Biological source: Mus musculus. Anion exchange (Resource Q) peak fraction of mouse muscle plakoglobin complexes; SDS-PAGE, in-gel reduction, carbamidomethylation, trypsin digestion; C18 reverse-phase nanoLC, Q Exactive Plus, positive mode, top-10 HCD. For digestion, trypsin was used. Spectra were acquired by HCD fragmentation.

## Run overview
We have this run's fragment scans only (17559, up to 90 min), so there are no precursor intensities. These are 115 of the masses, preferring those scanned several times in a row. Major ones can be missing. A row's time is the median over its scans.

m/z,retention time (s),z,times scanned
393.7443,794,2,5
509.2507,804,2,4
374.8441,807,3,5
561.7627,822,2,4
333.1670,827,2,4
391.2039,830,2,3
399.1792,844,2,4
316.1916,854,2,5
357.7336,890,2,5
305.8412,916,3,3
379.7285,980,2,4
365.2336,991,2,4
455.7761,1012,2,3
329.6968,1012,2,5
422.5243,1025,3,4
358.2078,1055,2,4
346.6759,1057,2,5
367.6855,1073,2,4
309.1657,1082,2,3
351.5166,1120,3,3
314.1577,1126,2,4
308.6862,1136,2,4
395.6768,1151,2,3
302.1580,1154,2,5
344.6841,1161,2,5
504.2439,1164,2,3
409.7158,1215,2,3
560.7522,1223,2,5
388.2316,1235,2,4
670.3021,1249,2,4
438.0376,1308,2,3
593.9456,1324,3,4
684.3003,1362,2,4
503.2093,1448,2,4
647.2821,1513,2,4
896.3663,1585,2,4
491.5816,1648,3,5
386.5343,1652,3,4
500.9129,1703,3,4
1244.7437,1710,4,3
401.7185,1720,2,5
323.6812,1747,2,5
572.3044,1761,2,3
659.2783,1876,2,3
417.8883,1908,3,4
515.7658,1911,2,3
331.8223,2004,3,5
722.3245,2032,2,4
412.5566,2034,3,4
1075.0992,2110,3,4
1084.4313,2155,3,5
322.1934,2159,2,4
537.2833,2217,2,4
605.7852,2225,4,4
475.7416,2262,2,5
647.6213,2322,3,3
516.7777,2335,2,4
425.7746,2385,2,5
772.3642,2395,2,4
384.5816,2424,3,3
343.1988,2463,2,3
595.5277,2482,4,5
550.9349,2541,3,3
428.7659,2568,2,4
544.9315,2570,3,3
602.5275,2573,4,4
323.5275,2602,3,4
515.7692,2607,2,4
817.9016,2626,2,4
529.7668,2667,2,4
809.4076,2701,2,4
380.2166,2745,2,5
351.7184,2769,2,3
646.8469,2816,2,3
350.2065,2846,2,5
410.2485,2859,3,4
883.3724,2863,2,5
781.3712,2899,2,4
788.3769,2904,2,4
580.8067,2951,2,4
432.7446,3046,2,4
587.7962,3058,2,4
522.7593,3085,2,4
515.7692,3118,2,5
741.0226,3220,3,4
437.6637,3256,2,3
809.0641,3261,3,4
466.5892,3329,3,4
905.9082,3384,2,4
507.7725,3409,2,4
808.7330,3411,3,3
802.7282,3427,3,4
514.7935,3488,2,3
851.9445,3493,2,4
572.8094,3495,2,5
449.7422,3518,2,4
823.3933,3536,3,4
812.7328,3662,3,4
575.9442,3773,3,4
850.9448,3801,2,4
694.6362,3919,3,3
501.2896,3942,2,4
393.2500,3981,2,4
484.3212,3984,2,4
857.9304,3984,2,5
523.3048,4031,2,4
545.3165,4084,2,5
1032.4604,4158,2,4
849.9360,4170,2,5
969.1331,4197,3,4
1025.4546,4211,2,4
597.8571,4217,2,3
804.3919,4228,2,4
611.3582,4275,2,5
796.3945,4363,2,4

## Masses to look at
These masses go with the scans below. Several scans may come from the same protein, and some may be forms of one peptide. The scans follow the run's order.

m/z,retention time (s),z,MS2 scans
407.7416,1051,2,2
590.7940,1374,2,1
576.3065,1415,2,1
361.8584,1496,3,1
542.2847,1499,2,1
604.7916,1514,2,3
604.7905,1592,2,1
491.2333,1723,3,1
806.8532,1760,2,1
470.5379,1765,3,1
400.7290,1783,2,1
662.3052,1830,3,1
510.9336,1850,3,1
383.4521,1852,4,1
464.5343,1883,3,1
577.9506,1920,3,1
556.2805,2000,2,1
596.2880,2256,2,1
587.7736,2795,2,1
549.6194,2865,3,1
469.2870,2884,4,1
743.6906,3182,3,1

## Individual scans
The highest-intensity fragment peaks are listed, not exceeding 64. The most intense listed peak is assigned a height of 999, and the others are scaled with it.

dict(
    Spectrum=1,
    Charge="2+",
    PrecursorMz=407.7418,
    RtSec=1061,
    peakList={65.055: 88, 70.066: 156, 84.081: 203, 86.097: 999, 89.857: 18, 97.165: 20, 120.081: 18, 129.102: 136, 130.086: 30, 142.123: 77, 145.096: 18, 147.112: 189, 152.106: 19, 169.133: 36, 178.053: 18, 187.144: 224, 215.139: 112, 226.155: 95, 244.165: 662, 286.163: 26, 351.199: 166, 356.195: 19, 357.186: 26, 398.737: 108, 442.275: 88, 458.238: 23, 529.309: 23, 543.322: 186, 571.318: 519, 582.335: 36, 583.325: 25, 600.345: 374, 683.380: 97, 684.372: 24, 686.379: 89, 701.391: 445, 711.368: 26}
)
Putative IDs:
- LTAREPK (very strong)
From: Titin (Ttn, A2ASS6)
Labelled peaks: 70.066 is imm P, 84.081 is imm K-NH3, 86.097 is imm L/I, 129.102 is y1-H2O, 130.086 is y1-NH3, 147.112 is y1, 187.144 is a2, 215.139 is b2, 226.155 is y2-H2O, 244.165 is y2, 286.163 is b5^2+, 351.199 is y6^2+, 357.186 is internal-ARE, 398.737 is parent-H2O^2+, 442.275 is b4, 458.238 is internal-TARE, 529.309 is y4, 543.322 is a5, 571.318 is b5, 582.335 is y5-H2O, 583.325 is y5-NH3, 600.345 is y5, 683.380 is y6-H2O, 684.372 is y6-NH3, 701.391 is y6

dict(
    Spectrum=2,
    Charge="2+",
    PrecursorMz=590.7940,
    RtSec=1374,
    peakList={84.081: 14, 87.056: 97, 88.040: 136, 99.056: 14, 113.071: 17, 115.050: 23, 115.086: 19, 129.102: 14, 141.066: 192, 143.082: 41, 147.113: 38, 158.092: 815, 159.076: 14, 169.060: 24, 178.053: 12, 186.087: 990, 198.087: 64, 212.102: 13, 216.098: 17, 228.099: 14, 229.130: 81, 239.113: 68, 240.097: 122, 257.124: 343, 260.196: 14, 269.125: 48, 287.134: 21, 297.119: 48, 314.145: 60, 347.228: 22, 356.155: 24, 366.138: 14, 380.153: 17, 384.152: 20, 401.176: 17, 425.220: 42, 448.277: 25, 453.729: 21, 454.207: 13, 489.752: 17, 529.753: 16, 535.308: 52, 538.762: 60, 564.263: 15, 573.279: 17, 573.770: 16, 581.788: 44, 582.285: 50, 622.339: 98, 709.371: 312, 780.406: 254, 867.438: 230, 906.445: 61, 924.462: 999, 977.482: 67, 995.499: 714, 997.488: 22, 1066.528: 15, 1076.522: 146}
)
Putative IDs:
- NAAGSASSSTSLK (very strong)
From: Titin (Ttn, A2ASS6)
Labelled peaks: 84.081 is imm K-NH3, 87.056 is a1, 115.086 is internal-AA-CO, 129.102 is y1-H2O, 141.066 is internal-SA-H2O, 143.082 is internal-AA, 147.113 is y1, 158.092 is a2, 159.076 is internal-SA, 169.060 is b2-NH3, 186.087 is b2, 198.087 is internal-AGS-H2O, 216.098 is internal-AGS, 229.130 is a3, 239.113 is b3-H2O, 240.097 is b3-NH3, 257.124 is b3, 260.196 is y2, 287.134 is internal-AAGS, 297.119 is b4-NH3, 314.145 is b4, 347.228 is y3, 384.152 is b5-NH3, 401.176 is b5, 425.220 is y9-H2O^2+, 448.277 is y4, 453.729 is y10-H2O^2+, 454.207 is b6-H2O, 535.308 is y5, 581.788 is parent-H2O^2+, 582.285 is parent-H2O^2+ M+1, 622.339 is y6, 709.371 is y7, 780.406 is y8, 867.438 is y9, 906.445 is y10-H2O, 924.462 is y10, 977.482 is y11-H2O, 995.499 is y11, 1066.528 is y12

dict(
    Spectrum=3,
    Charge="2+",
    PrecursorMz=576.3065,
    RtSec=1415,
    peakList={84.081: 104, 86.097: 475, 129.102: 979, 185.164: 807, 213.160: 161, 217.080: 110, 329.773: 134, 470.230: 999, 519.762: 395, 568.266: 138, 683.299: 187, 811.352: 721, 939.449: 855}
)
Putative IDs:
- IVKQDEYTR (very strong)
From: Titin (Ttn, A2ASS6)
Labelled peaks: 84.081 is imm K-NH3, 86.097 is imm L/I, 185.164 is a2, 213.160 is b2, 470.230 is y7^2+, 519.762 is y8^2+, 568.266 is y4, 683.299 is y5, 811.352 is y6, 939.449 is y7

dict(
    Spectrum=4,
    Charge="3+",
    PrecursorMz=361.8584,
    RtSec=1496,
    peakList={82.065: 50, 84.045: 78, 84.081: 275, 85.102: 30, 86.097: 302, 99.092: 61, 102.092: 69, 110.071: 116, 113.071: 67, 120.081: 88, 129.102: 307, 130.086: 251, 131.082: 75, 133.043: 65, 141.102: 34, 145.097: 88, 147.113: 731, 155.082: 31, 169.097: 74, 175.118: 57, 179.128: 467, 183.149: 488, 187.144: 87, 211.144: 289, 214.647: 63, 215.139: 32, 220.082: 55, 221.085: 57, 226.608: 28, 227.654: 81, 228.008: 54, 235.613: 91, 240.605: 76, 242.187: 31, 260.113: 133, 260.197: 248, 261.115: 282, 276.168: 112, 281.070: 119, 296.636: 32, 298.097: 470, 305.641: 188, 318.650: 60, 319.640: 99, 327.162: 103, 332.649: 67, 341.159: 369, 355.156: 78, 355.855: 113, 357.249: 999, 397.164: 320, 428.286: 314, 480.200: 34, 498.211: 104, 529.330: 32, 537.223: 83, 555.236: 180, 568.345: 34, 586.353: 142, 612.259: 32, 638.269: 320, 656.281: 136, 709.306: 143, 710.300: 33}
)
Putative IDs:
- C[+57.0215]HVTGTAPIK (very strong)
From: Titin (Ttn, A2ASS6)
Labelled peaks: 84.081 is imm K-NH3, 86.097 is imm L/I, 110.071 is imm H, 129.102 is y1-H2O, 130.086 is y1-NH3, 133.043 is a1, 141.102 is internal-AP-CO, 147.113 is y1, 169.097 is internal-AP, 179.128 is y3^2+, 183.149 is internal-PI-CO, 211.144 is internal-PI, 214.647 is y4^2+, 240.605 is b4-H2O^2+, 242.187 is y2-H2O, 260.197 is y2, 298.097 is b2, 319.640 is b6-H2O^2+, 355.156 is b7-H2O^2+, 355.855 is parent-H2O^3+, 357.249 is y3, 397.164 is b3, 428.286 is y4, 480.200 is b4-H2O, 498.211 is b4, 529.330 is y5, 537.223 is b5-H2O, 555.236 is b5, 568.345 is y6-H2O, 586.353 is y6, 638.269 is b6-H2O, 656.281 is b6, 709.306 is b7-H2O

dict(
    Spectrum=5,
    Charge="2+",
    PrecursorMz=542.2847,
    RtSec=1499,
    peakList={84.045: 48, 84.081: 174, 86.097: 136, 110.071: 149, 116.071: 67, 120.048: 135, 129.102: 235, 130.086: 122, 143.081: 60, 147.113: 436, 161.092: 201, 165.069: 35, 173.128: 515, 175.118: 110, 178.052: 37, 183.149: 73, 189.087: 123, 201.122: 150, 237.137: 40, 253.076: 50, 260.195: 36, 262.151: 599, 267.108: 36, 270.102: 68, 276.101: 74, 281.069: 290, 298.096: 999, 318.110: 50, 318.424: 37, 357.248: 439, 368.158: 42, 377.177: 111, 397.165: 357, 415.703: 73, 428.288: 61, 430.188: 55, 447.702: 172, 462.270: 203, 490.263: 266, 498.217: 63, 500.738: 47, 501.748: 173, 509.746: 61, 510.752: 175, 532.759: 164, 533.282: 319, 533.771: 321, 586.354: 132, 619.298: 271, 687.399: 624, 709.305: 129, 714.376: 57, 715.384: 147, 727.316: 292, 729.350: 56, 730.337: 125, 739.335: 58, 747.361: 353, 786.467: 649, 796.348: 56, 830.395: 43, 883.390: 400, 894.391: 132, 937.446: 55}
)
The same neutral mass as scan 4, in a different charge state and at about the same time. The peaks in common include scan 4's b2, b3, b4, y1, y2, y3, y4 and y6.
Putative IDs:
- C[+57.0215]HVTGTAPIK (very strong)
From: Titin (Ttn, A2ASS6)
Labelled peaks: 84.081 is imm K-NH3, 86.097 is imm L/I, 110.071 is imm H, 129.102 is y1-H2O, 130.086 is y1-NH3, 147.113 is y1, 173.128 is internal-VT-CO, 201.122 is internal-VT, 260.195 is y2, 270.102 is a2, 298.096 is b2, 357.248 is y3, 397.165 is b3, 428.288 is y4, 462.270 is y9^2+, 498.217 is b4, 533.282 is parent-H2O^2+, 533.771 is parent-NH3^2+, 586.354 is y6, 687.399 is y7, 709.305 is b7-H2O, 727.316 is b7, 786.467 is y8, 937.446 is b9

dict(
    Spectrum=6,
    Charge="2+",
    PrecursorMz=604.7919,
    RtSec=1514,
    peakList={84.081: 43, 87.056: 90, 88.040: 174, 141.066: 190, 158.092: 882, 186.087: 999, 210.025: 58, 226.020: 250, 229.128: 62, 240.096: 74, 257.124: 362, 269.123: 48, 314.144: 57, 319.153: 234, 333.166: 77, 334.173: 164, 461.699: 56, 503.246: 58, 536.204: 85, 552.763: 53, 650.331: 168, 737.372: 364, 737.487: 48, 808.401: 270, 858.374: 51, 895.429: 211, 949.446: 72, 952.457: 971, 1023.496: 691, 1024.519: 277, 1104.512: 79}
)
Putative IDs:
- NAAGSASSSTS[+27.9949]LK (very weak)
- NAAGSASS[+27.9949]STSLK (very weak)
- NAAGSASSS[+27.9949]TSLK (very weak)
- NAAGSASSST[+27.9949]SLK (very weak)
The site of the modification is ambiguous.
From: Titin (Ttn, A2ASS6)
Labelled peaks (first sequence): 84.081 is imm K-NH3, 87.056 is a1, 158.092 is a2, 186.087 is b2, 229.128 is a3, 240.096 is b3-NH3, 257.124 is b3, 314.144 is b4, 503.246 is y11-H2O^2+, 650.331 is y6, 737.372 is y7, 808.401 is y8, 895.429 is y9, 952.457 is y10, 1023.496 is y11

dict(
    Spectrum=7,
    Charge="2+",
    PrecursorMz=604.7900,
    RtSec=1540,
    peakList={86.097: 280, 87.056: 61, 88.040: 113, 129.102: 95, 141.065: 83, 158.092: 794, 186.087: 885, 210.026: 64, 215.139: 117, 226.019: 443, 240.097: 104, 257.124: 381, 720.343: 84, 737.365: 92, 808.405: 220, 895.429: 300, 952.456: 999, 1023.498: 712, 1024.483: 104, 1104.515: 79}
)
Putative IDs:
- NAAGSASSSTS[+27.9949]LK (very weak)
- NAAGSAS[+27.9949]SSTSLK (very weak)
- NAAGSASS[+27.9949]STSLK (very weak)
- NAAGSASSS[+27.9949]TSLK (very weak)
The site of the modification is ambiguous.
From: Titin (Ttn, A2ASS6), if the peptide is right
Labelled peaks (first sequence): 86.097 is imm L/I, 87.056 is a1, 129.102 is y1-H2O, 158.092 is a2, 186.087 is b2, 240.097 is b3-NH3, 257.124 is b3, 720.343 is y7-NH3, 737.365 is y7, 808.405 is y8, 895.429 is y9, 952.456 is y10, 1023.498 is y11

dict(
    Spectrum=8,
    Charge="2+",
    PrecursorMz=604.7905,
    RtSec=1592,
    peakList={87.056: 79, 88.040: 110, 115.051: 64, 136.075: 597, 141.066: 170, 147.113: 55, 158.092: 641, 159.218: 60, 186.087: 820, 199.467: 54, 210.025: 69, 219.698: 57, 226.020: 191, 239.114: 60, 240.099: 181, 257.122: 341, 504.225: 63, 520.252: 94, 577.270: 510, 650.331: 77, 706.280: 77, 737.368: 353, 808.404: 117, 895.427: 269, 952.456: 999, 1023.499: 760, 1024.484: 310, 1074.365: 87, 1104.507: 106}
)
Putative IDs:
- NAAGSASSSTS[+27.9949]LK (very weak)
- NAAGSASS[+27.9949]STSLK (very weak)
- NAAGSASSS[+27.9949]TSLK (very weak)
- NAAGSASSST[+27.9949]SLK (very weak)
The site of the modification is ambiguous.
From: Titin (Ttn, A2ASS6)
Labelled peaks (first sequence): 87.056 is a1, 147.113 is y1, 158.092 is a2, 186.087 is b2, 239.114 is b3-H2O, 240.099 is b3-NH3, 257.122 is b3, 650.331 is y6, 737.368 is y7, 808.404 is y8, 895.427 is y9, 952.456 is y10, 1023.499 is y11

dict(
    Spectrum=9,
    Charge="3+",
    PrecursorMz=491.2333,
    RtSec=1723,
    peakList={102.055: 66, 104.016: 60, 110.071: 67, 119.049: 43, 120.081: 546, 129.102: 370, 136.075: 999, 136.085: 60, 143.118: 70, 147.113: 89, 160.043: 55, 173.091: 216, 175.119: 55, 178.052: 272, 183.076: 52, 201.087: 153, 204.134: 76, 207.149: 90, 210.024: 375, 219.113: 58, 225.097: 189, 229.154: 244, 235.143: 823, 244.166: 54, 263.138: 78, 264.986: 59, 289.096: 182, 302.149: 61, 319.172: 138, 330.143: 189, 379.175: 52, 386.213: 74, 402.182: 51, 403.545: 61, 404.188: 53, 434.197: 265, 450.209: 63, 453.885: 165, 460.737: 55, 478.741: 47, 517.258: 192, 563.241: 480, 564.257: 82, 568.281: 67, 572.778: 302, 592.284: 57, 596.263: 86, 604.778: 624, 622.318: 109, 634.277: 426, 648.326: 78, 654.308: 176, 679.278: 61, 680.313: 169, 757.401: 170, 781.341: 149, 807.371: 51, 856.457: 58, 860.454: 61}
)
Putative IDs:
- YVC[+57.0215]QIKNDAGM[+15.9949]R at M+1 (very strong)
From: Titin (Ttn, A2ASS6)
Labelled peaks: 136.075 is imm Y, 175.119 is y1, 235.143 is a2, 263.138 is b2, 379.175 is y3, 386.213 is y4-CH4SO, 404.188 is y7^2+, 450.209 is y4, 460.737 is y8^2+, 572.778 is y10-CH4SO^2+, 596.263 is y10-NH3^2+, 604.778 is y10^2+, 654.308 is y11^2+, 679.278 is y6, 807.371 is y7, 856.457 is y8-CH4SO

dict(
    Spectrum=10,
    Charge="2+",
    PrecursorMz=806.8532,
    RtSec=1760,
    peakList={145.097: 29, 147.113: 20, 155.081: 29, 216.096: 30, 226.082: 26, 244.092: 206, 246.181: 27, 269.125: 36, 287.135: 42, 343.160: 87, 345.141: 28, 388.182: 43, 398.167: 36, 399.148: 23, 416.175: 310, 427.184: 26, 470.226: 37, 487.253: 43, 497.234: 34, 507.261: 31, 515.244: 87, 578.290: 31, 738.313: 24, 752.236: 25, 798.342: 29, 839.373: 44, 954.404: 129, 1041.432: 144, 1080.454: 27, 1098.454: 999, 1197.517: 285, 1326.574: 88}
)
Putative IDs:
- ATNEVGSDTC[+57.0215]AC[+57.0215]TVK (very strong)
From: Titin (Ttn, A2ASS6)
Labelled peaks: 145.097 is a2, 147.113 is y1, 155.081 is b2-H2O, 216.096 is internal-TN, 226.082 is internal-NE-H2O, 244.092 is internal-NE, 246.181 is y2, 269.125 is b3-H2O, 287.135 is b3, 343.160 is internal-NEV, 345.141 is internal-TNE, 388.182 is a4, 398.167 is b4-H2O, 399.148 is b4-NH3, 416.175 is b4, 487.253 is a5, 497.234 is b5-H2O, 507.261 is y4, 515.244 is b5, 578.290 is y5, 738.313 is y6, 798.342 is parent-NH3^2+, 839.373 is y7, 954.404 is y8, 1041.432 is y9, 1080.454 is y10-H2O, 1098.454 is y10, 1197.517 is y11, 1326.574 is y12

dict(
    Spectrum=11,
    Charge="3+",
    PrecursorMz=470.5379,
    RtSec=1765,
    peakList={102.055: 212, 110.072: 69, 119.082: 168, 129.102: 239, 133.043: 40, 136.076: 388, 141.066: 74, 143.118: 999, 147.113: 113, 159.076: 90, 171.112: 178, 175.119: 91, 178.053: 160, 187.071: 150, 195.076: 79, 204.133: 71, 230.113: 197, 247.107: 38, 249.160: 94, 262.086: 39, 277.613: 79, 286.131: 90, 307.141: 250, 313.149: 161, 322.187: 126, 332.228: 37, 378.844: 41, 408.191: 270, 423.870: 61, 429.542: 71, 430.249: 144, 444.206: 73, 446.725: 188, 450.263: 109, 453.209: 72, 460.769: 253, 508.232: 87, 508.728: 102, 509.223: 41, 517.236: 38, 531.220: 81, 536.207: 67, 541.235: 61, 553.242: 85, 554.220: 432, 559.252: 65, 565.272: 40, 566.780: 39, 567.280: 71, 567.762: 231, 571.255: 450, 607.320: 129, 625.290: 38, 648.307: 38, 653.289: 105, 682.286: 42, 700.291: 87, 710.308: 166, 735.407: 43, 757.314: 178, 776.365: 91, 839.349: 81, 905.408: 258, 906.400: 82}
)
Putative IDs:
- VDHSDVGEYTC[+57.0215]K (very strong)
From: Titin (Ttn, A2ASS6)
Labelled peaks: 102.055 is imm E, 110.072 is imm H, 129.102 is y1-H2O, 133.043 is imm C(cam), 136.076 is imm Y, 147.113 is y1, 277.613 is b5^2+, 286.131 is y4^2+, 307.141 is y2, 408.191 is y3, 536.207 is b5-H2O, 553.242 is y4-H2O, 554.220 is b5, 571.255 is y4, 625.290 is a6, 653.289 is b6, 682.286 is y5-H2O, 700.291 is y5, 710.308 is b7, 757.314 is y6, 839.349 is b8

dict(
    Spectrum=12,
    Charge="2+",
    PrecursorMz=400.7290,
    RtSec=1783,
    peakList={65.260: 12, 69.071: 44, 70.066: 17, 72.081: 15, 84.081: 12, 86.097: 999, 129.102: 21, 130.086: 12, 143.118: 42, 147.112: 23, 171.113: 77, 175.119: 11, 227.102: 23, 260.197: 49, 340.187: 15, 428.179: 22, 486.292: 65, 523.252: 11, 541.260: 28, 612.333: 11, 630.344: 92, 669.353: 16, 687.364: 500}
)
Putative IDs:
- IGGSPEIK (very strong)
From: Titin (Ttn, A2ASS6)
Labelled peaks: 70.066 is imm P, 84.081 is imm K-NH3, 86.097 is imm L/I, 129.102 is y1-H2O, 130.086 is y1-NH3, 143.118 is a2, 147.112 is y1, 171.113 is b2, 227.102 is internal-PE, 260.197 is y2, 340.187 is internal-PEI, 486.292 is y4, 523.252 is b6-H2O, 541.260 is b6, 612.333 is y6-H2O, 630.344 is y6, 669.353 is y7-H2O, 687.364 is y7

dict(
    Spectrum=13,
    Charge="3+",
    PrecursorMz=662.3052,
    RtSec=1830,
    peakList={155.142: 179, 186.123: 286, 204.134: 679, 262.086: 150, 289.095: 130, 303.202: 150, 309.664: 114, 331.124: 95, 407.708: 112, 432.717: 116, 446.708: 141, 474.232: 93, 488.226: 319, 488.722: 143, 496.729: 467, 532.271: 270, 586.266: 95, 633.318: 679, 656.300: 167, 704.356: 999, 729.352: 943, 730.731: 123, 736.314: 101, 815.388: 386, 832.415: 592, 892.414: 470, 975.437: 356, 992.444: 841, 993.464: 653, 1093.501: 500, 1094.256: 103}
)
Putative IDs:
- VGKGDSGQYTC[+57.0215]QATNDVGK (very strong)
From: Titin (Ttn, A2ASS6)
Labelled peaks: 186.123 is y2-H2O, 204.134 is y2, 262.086 is internal-TC[+57.0215], 289.095 is internal-C[+57.0215]Q, 303.202 is y3, 331.124 is internal-TND, 407.708 is y8-H2O^2+, 446.708 is b9^2+, 488.226 is b10-H2O^2+, 488.722 is b10-NH3^2+, 496.729 is y9^2+, 532.271 is y5, 633.318 is y6, 656.300 is parent-H2O^3+, 704.356 is y7, 729.352 is b8, 815.388 is y8-NH3, 832.415 is y8, 892.414 is b9, 992.444 is y9, 993.464 is b10, 1093.501 is y10

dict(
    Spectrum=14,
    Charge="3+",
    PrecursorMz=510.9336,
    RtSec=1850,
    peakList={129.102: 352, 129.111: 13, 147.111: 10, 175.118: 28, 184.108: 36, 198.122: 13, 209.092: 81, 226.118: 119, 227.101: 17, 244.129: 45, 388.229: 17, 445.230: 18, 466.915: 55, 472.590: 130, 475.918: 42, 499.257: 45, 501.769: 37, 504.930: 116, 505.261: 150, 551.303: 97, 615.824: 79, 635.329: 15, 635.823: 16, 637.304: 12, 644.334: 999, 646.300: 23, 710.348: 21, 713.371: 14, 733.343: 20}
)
Putative IDs:
- DKGEVIRESENVR (very strong)
From: Titin (Ttn, A2ASS6)
Labelled peaks: 129.111 is imm R, 175.118 is y1, 226.118 is b2-H2O, 227.101 is b2-NH3, 244.129 is b2, 388.229 is y3, 445.230 is y7^2+, 472.590 is y12^3+, 499.257 is y4-H2O, 501.769 is y8^2+, 504.930 is parent-H2O^3+, 505.261 is parent-NH3^3+, 551.303 is y9^2+, 615.824 is y10^2+, 635.329 is y11-H2O^2+, 635.823 is y11-NH3^2+, 644.334 is y11^2+, 733.343 is y6

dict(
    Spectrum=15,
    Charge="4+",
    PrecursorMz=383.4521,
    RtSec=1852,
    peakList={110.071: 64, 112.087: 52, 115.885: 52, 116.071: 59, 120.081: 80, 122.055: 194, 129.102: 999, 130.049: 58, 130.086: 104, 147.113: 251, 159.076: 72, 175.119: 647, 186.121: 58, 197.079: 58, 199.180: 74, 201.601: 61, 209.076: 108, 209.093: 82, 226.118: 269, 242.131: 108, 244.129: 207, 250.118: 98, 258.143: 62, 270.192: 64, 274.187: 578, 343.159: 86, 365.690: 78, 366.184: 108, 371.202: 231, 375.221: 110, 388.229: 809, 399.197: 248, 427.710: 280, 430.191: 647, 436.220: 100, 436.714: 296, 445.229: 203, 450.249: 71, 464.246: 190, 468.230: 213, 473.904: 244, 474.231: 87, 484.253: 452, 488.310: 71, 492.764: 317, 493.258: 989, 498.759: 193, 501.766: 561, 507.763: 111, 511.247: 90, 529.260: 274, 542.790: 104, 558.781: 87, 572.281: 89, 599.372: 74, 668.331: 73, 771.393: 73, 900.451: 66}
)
Same neutral mass as scan 14, at another charge and at about the same time. Recurring here: scan 14's b2, y1, y3, y7^2+ and y8^2+.
Putative IDs:
- DKGEVIRESENVR (very strong)
From: Titin (Ttn, A2ASS6)
Labelled peaks: 112.087 is imm R-NH3, 175.119 is y1, 186.121 is internal-KG, 226.118 is b2-H2O, 244.129 is b2, 270.192 is internal-IR, 274.187 is y2, 343.159 is internal-ENV, 371.202 is y3-NH3, 388.229 is y3, 430.191 is b4, 436.220 is y7-H2O^2+, 436.714 is y7-NH3^2+, 445.229 is y7^2+, 464.246 is b8^2+, 492.764 is y8-H2O^2+, 493.258 is y8-NH3^2+, 498.759 is b9-H2O^2+, 501.766 is y8^2+, 507.763 is b9^2+, 511.247 is b5-H2O, 529.260 is b5, 542.790 is y9-NH3^2+, 572.281 is b10^2+

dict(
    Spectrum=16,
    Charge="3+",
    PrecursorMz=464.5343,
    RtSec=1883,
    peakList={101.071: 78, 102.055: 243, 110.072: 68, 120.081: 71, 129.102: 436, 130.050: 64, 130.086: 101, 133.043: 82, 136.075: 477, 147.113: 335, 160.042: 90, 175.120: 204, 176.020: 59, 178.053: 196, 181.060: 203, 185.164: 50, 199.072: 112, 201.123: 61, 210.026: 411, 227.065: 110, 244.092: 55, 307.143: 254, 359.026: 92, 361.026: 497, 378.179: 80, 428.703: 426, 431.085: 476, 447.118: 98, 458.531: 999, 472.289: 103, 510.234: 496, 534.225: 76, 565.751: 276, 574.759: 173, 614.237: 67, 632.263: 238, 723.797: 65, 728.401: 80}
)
Putative IDs:
- QDEYTRYEC[+57.0215]K (very strong)
From: Titin (Ttn, A2ASS6)
Labelled peaks: 101.071 is a1, 102.055 is imm E, 129.102 is y1-H2O, 130.086 is y1-NH3, 133.043 is imm C(cam), 136.075 is imm Y, 147.113 is y1, 227.065 is b2-NH3, 244.092 is b2, 307.143 is y2, 378.179 is y5^2+, 428.703 is y6^2+, 458.531 is parent-H2O^3+, 510.234 is y7^2+, 534.225 is b8-H2O^2+, 565.751 is y8-H2O^2+, 574.759 is y8^2+, 614.237 is b9-H2O^2+, 632.263 is y9^2+

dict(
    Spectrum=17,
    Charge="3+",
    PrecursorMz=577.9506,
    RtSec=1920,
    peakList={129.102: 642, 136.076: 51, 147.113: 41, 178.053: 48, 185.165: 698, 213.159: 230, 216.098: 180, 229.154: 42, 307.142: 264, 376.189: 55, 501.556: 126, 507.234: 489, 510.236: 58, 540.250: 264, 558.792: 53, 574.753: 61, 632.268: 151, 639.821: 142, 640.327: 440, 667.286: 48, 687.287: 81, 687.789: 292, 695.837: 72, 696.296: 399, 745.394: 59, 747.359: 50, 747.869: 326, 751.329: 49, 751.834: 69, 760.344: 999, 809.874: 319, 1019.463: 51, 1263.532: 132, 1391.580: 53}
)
Relative to scan 16, the neutral mass is about 340.25 Da heavier. The peaks in common include scan 16's y1, y2, y7^2+, y8^2+ and y9^2+.
Putative IDs:
- IVKQDEYTRYEC[+57.0215]K (very strong)
From: Titin (Ttn, A2ASS6)
Labelled peaks: 129.102 is y1-H2O, 136.076 is imm Y, 147.113 is y1, 185.165 is a2, 213.159 is b2, 307.142 is y2, 507.234 is y11^3+, 510.236 is y7^2+, 558.792 is b9-NH3^2+, 574.753 is y8^2+, 632.268 is y9^2+, 639.821 is b10-H2O^2+, 687.287 is y10-H2O^2+, 687.789 is y10-NH3^2+, 696.296 is y10^2+, 751.834 is y11-NH3^2+, 760.344 is y11^2+, 809.874 is y12^2+, 1019.463 is y7, 1263.532 is y9, 1391.580 is y10

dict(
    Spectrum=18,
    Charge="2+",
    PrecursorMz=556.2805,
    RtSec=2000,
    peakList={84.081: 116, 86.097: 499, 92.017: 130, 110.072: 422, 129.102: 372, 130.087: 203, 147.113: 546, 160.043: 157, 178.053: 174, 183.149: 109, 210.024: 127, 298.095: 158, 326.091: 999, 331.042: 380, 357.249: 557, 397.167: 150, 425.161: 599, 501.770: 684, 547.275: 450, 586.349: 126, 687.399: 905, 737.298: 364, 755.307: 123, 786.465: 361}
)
Compared with scan 5, the neutral mass is about 27.99 Da heavier. The peaks in common include scan 5's y1, y3, y6, y7 and y8. Moved by the same mass: scan 5's b2 to 326.091, b3 to 425.161, b7 to 755.307.
Putative IDs:
- [+27.9949]-C[+57.0215]HVTGTAPIK (strong)
From: Titin (Ttn, A2ASS6)
Labelled peaks: 84.081 is imm K-NH3, 86.097 is imm L/I, 110.072 is imm H, 129.102 is y1-H2O, 130.087 is y1-NH3, 147.113 is y1, 298.095 is a2, 326.091 is b2, 357.249 is y3, 397.167 is a3, 425.161 is b3, 547.275 is parent-H2O^2+, 586.349 is y6, 687.399 is y7, 737.298 is b7-H2O, 755.307 is b7, 786.465 is y8

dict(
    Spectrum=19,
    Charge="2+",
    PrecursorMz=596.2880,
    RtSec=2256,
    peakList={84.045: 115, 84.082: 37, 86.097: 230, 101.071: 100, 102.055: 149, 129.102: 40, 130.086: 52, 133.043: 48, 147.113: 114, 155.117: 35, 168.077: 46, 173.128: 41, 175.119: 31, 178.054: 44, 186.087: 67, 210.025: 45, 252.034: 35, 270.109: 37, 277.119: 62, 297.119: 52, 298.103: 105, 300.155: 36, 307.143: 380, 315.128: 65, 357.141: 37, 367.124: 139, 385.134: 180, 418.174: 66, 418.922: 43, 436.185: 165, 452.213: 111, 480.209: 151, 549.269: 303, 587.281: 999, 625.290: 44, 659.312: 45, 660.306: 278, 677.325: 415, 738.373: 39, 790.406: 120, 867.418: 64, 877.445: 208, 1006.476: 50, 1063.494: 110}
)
Putative IDs:
- QGESIQLEC[+57.0215]K (very strong)
From: Titin (Ttn, A2ASS6)
Labelled peaks: 84.045 is imm E-H2O, 84.082 is imm K-NH3, 86.097 is imm L/I, 101.071 is a1, 102.055 is imm E, 129.102 is y1-H2O, 130.086 is y1-NH3, 133.043 is imm C(cam), 147.113 is y1, 168.077 is b2-H2O, 186.087 is b2, 297.119 is b3-H2O, 298.103 is b3-NH3, 307.143 is y2, 315.128 is b3, 385.134 is b4-NH3, 418.174 is y3-H2O, 436.185 is y3, 549.269 is y4, 587.281 is parent-H2O^2+, 625.290 is b6-H2O, 659.312 is y5-H2O, 660.306 is y5-NH3, 677.325 is y5, 738.373 is b7-H2O, 790.406 is y6, 867.418 is b8-H2O, 877.445 is y7, 1006.476 is y8, 1063.494 is y9

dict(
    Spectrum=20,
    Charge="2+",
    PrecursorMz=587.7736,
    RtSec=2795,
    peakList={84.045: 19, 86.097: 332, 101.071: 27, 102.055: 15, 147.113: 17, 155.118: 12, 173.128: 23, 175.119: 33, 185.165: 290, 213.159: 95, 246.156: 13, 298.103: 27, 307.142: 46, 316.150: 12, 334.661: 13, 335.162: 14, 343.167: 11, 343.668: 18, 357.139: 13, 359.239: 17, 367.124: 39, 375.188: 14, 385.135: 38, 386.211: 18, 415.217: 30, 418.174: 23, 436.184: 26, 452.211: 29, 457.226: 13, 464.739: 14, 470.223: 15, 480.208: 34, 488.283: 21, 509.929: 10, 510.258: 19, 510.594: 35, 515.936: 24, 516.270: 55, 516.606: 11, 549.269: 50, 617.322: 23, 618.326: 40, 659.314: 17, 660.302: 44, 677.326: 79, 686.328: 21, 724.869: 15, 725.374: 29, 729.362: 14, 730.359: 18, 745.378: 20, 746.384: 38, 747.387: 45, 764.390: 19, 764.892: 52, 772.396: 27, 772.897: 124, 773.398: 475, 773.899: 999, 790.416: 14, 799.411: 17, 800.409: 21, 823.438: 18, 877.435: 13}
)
Relative to scan 19, this peptide measures about 17.03 Da lighter. Shared peaks include scan 19's y1, y2, y3, y4, y5, y6 and y7. Moved by the same mass: scan 19's b3 to 298.103.
Putative IDs:
- [-17.0265]-QGESIQLEC[+57.0215]K (very strong)
From: Titin (Ttn, A2ASS6)
Labelled peaks: 84.045 is a1, 86.097 is imm L/I, 101.071 is imm Q, 102.055 is imm E, 147.113 is y1, 298.103 is b3, 307.142 is y2, 357.139 is a4, 367.124 is b4-H2O, 385.135 is b4, 418.174 is y3-H2O, 436.184 is y3, 480.208 is b5-H2O, 549.269 is y4, 659.314 is y5-H2O, 660.302 is y5-NH3, 677.326 is y5, 772.396 is y6-H2O, 790.416 is y6, 877.435 is y7

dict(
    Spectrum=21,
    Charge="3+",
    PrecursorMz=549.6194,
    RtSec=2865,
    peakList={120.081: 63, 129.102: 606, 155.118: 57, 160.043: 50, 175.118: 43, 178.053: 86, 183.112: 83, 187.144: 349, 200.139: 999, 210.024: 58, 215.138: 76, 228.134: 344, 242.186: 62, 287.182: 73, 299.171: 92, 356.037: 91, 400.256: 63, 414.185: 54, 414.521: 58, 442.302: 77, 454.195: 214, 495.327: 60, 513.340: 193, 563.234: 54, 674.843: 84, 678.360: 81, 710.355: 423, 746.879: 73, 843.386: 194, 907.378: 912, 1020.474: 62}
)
Putative IDs:
- NLASLKIPSAEM[+15.9949]NDK (strong)
From: Titin (Ttn, A2ASS6)
Labelled peaks: 129.102 is y1-H2O, 200.139 is a2, 228.134 is b2, 242.186 is internal-LK, 299.171 is b3, 400.256 is internal-ASLK, 442.302 is internal-SLKI, 454.195 is y8^2+, 674.843 is y12^2+, 678.360 is y13-CH4SO^2+, 710.355 is y13^2+, 843.386 is y8-CH4SO, 907.378 is y8, 1020.474 is y9

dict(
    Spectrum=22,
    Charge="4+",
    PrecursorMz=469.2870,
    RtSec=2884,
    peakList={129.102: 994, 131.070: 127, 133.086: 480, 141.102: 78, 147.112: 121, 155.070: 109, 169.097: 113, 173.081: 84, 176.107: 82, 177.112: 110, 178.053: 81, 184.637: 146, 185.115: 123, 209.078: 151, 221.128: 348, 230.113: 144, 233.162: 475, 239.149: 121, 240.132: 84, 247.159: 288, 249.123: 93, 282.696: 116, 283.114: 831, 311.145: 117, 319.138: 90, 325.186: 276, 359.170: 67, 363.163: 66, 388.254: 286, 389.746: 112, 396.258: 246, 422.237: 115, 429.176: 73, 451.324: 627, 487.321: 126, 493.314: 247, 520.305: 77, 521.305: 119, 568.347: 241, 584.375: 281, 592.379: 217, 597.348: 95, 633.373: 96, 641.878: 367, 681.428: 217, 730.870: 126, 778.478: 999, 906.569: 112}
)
Putative IDs:
- VKAPPVFTQKPPPVGALK (very strong)
From: Titin (Ttn, A2ASS6)
Labelled peaks: 129.102 is y1-H2O, 141.102 is b3-H2O^2+, 147.112 is y1, 247.159 is b5^2+, 325.186 is internal-PVGA, 388.254 is y4, 389.746 is y8^2+, 396.258 is b4, 422.237 is internal-PPVGA, 487.321 is y5, 493.314 is b5, 568.347 is y11^2+, 584.375 is y6, 592.379 is b6, 597.348 is b11^2+, 633.373 is y12-NH3^2+, 641.878 is y12^2+, 681.428 is y7, 778.478 is y8, 906.569 is y9

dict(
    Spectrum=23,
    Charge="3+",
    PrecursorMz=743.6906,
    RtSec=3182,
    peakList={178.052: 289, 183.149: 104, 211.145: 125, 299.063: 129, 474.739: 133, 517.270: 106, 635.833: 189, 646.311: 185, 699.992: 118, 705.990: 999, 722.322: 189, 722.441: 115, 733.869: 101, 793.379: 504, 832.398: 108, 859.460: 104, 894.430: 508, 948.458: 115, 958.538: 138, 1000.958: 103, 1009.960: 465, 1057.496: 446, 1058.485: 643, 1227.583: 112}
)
Putative IDs:
- IPSAEM[+15.9949]NDKGLYTFEVENR (strong)
From: Titin (Ttn, A2ASS6)
Labelled peaks: 183.149 is a2, 211.145 is b2, 517.270 is y4, 646.311 is y5, 705.990 is y18^3+, 793.379 is y6, 894.430 is y7, 1000.958 is y17-H2O^2+, 1009.960 is y17^2+, 1057.496 is y8, 1058.485 is y18^2+, 1227.583 is y10

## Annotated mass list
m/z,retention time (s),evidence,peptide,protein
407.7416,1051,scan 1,LTAREPK,Ttn
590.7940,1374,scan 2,NAAGSASSSTSLK,Ttn
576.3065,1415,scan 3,IVKQDEYTR,Ttn
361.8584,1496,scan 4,C[+57.0215]HVTGTAPIK,Ttn
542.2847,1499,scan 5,C[+57.0215]HVTGTAPIK,Ttn
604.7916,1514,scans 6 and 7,NAAGSASSSTS[+27.9949]LK (site uncertain),Ttn
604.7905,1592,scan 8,NAAGSASSSTS[+27.9949]LK (site uncertain),Ttn
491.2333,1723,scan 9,YVC[+57.0215]QIKNDAGM[+15.9949]R at M+1,Ttn
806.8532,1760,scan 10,ATNEVGSDTC[+57.0215]AC[+57.0215]TVK,Ttn
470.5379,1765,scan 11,VDHSDVGEYTC[+57.0215]K,Ttn
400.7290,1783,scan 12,IGGSPEIK,Ttn
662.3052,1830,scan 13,VGKGDSGQYTC[+57.0215]QATNDVGK,Ttn
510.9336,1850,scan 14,DKGEVIRESENVR,Ttn
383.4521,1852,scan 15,DKGEVIRESENVR,Ttn
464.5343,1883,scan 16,QDEYTRYEC[+57.0215]K,Ttn
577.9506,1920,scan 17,IVKQDEYTRYEC[+57.0215]K,Ttn
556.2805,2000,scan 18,[+27.9949]-C[+57.0215]HVTGTAPIK,Ttn
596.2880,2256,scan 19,QGESIQLEC[+57.0215]K,Ttn
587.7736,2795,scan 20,[-17.0265]-QGESIQLEC[+57.0215]K,Ttn
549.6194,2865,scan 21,NLASLKIPSAEM[+15.9949]NDK,Ttn
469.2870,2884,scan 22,VKAPPVFTQKPPPVGALK,Ttn
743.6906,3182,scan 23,IPSAEM[+15.9949]NDKGLYTFEVENR,Ttn

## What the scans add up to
- Scans 1, 2, 3, 4, 5, 6, 8, 9, 10, 11, 12, 13, 14, 15, 16, 17, 18, 19, 20, 21, 22 and 23: 16 peptides of Titin (Ttn, A2ASS6). These scans cover residues 7150-7156, 7221-7239, 7266-7275, 7342-7359, 7420-7434, 7475-7487, 7510-7521, 7586-7610, 7970-7981, 8121-8130, 8204-8224 and 8270-8282 of its 35213 residues. Scan 7 may belong here too.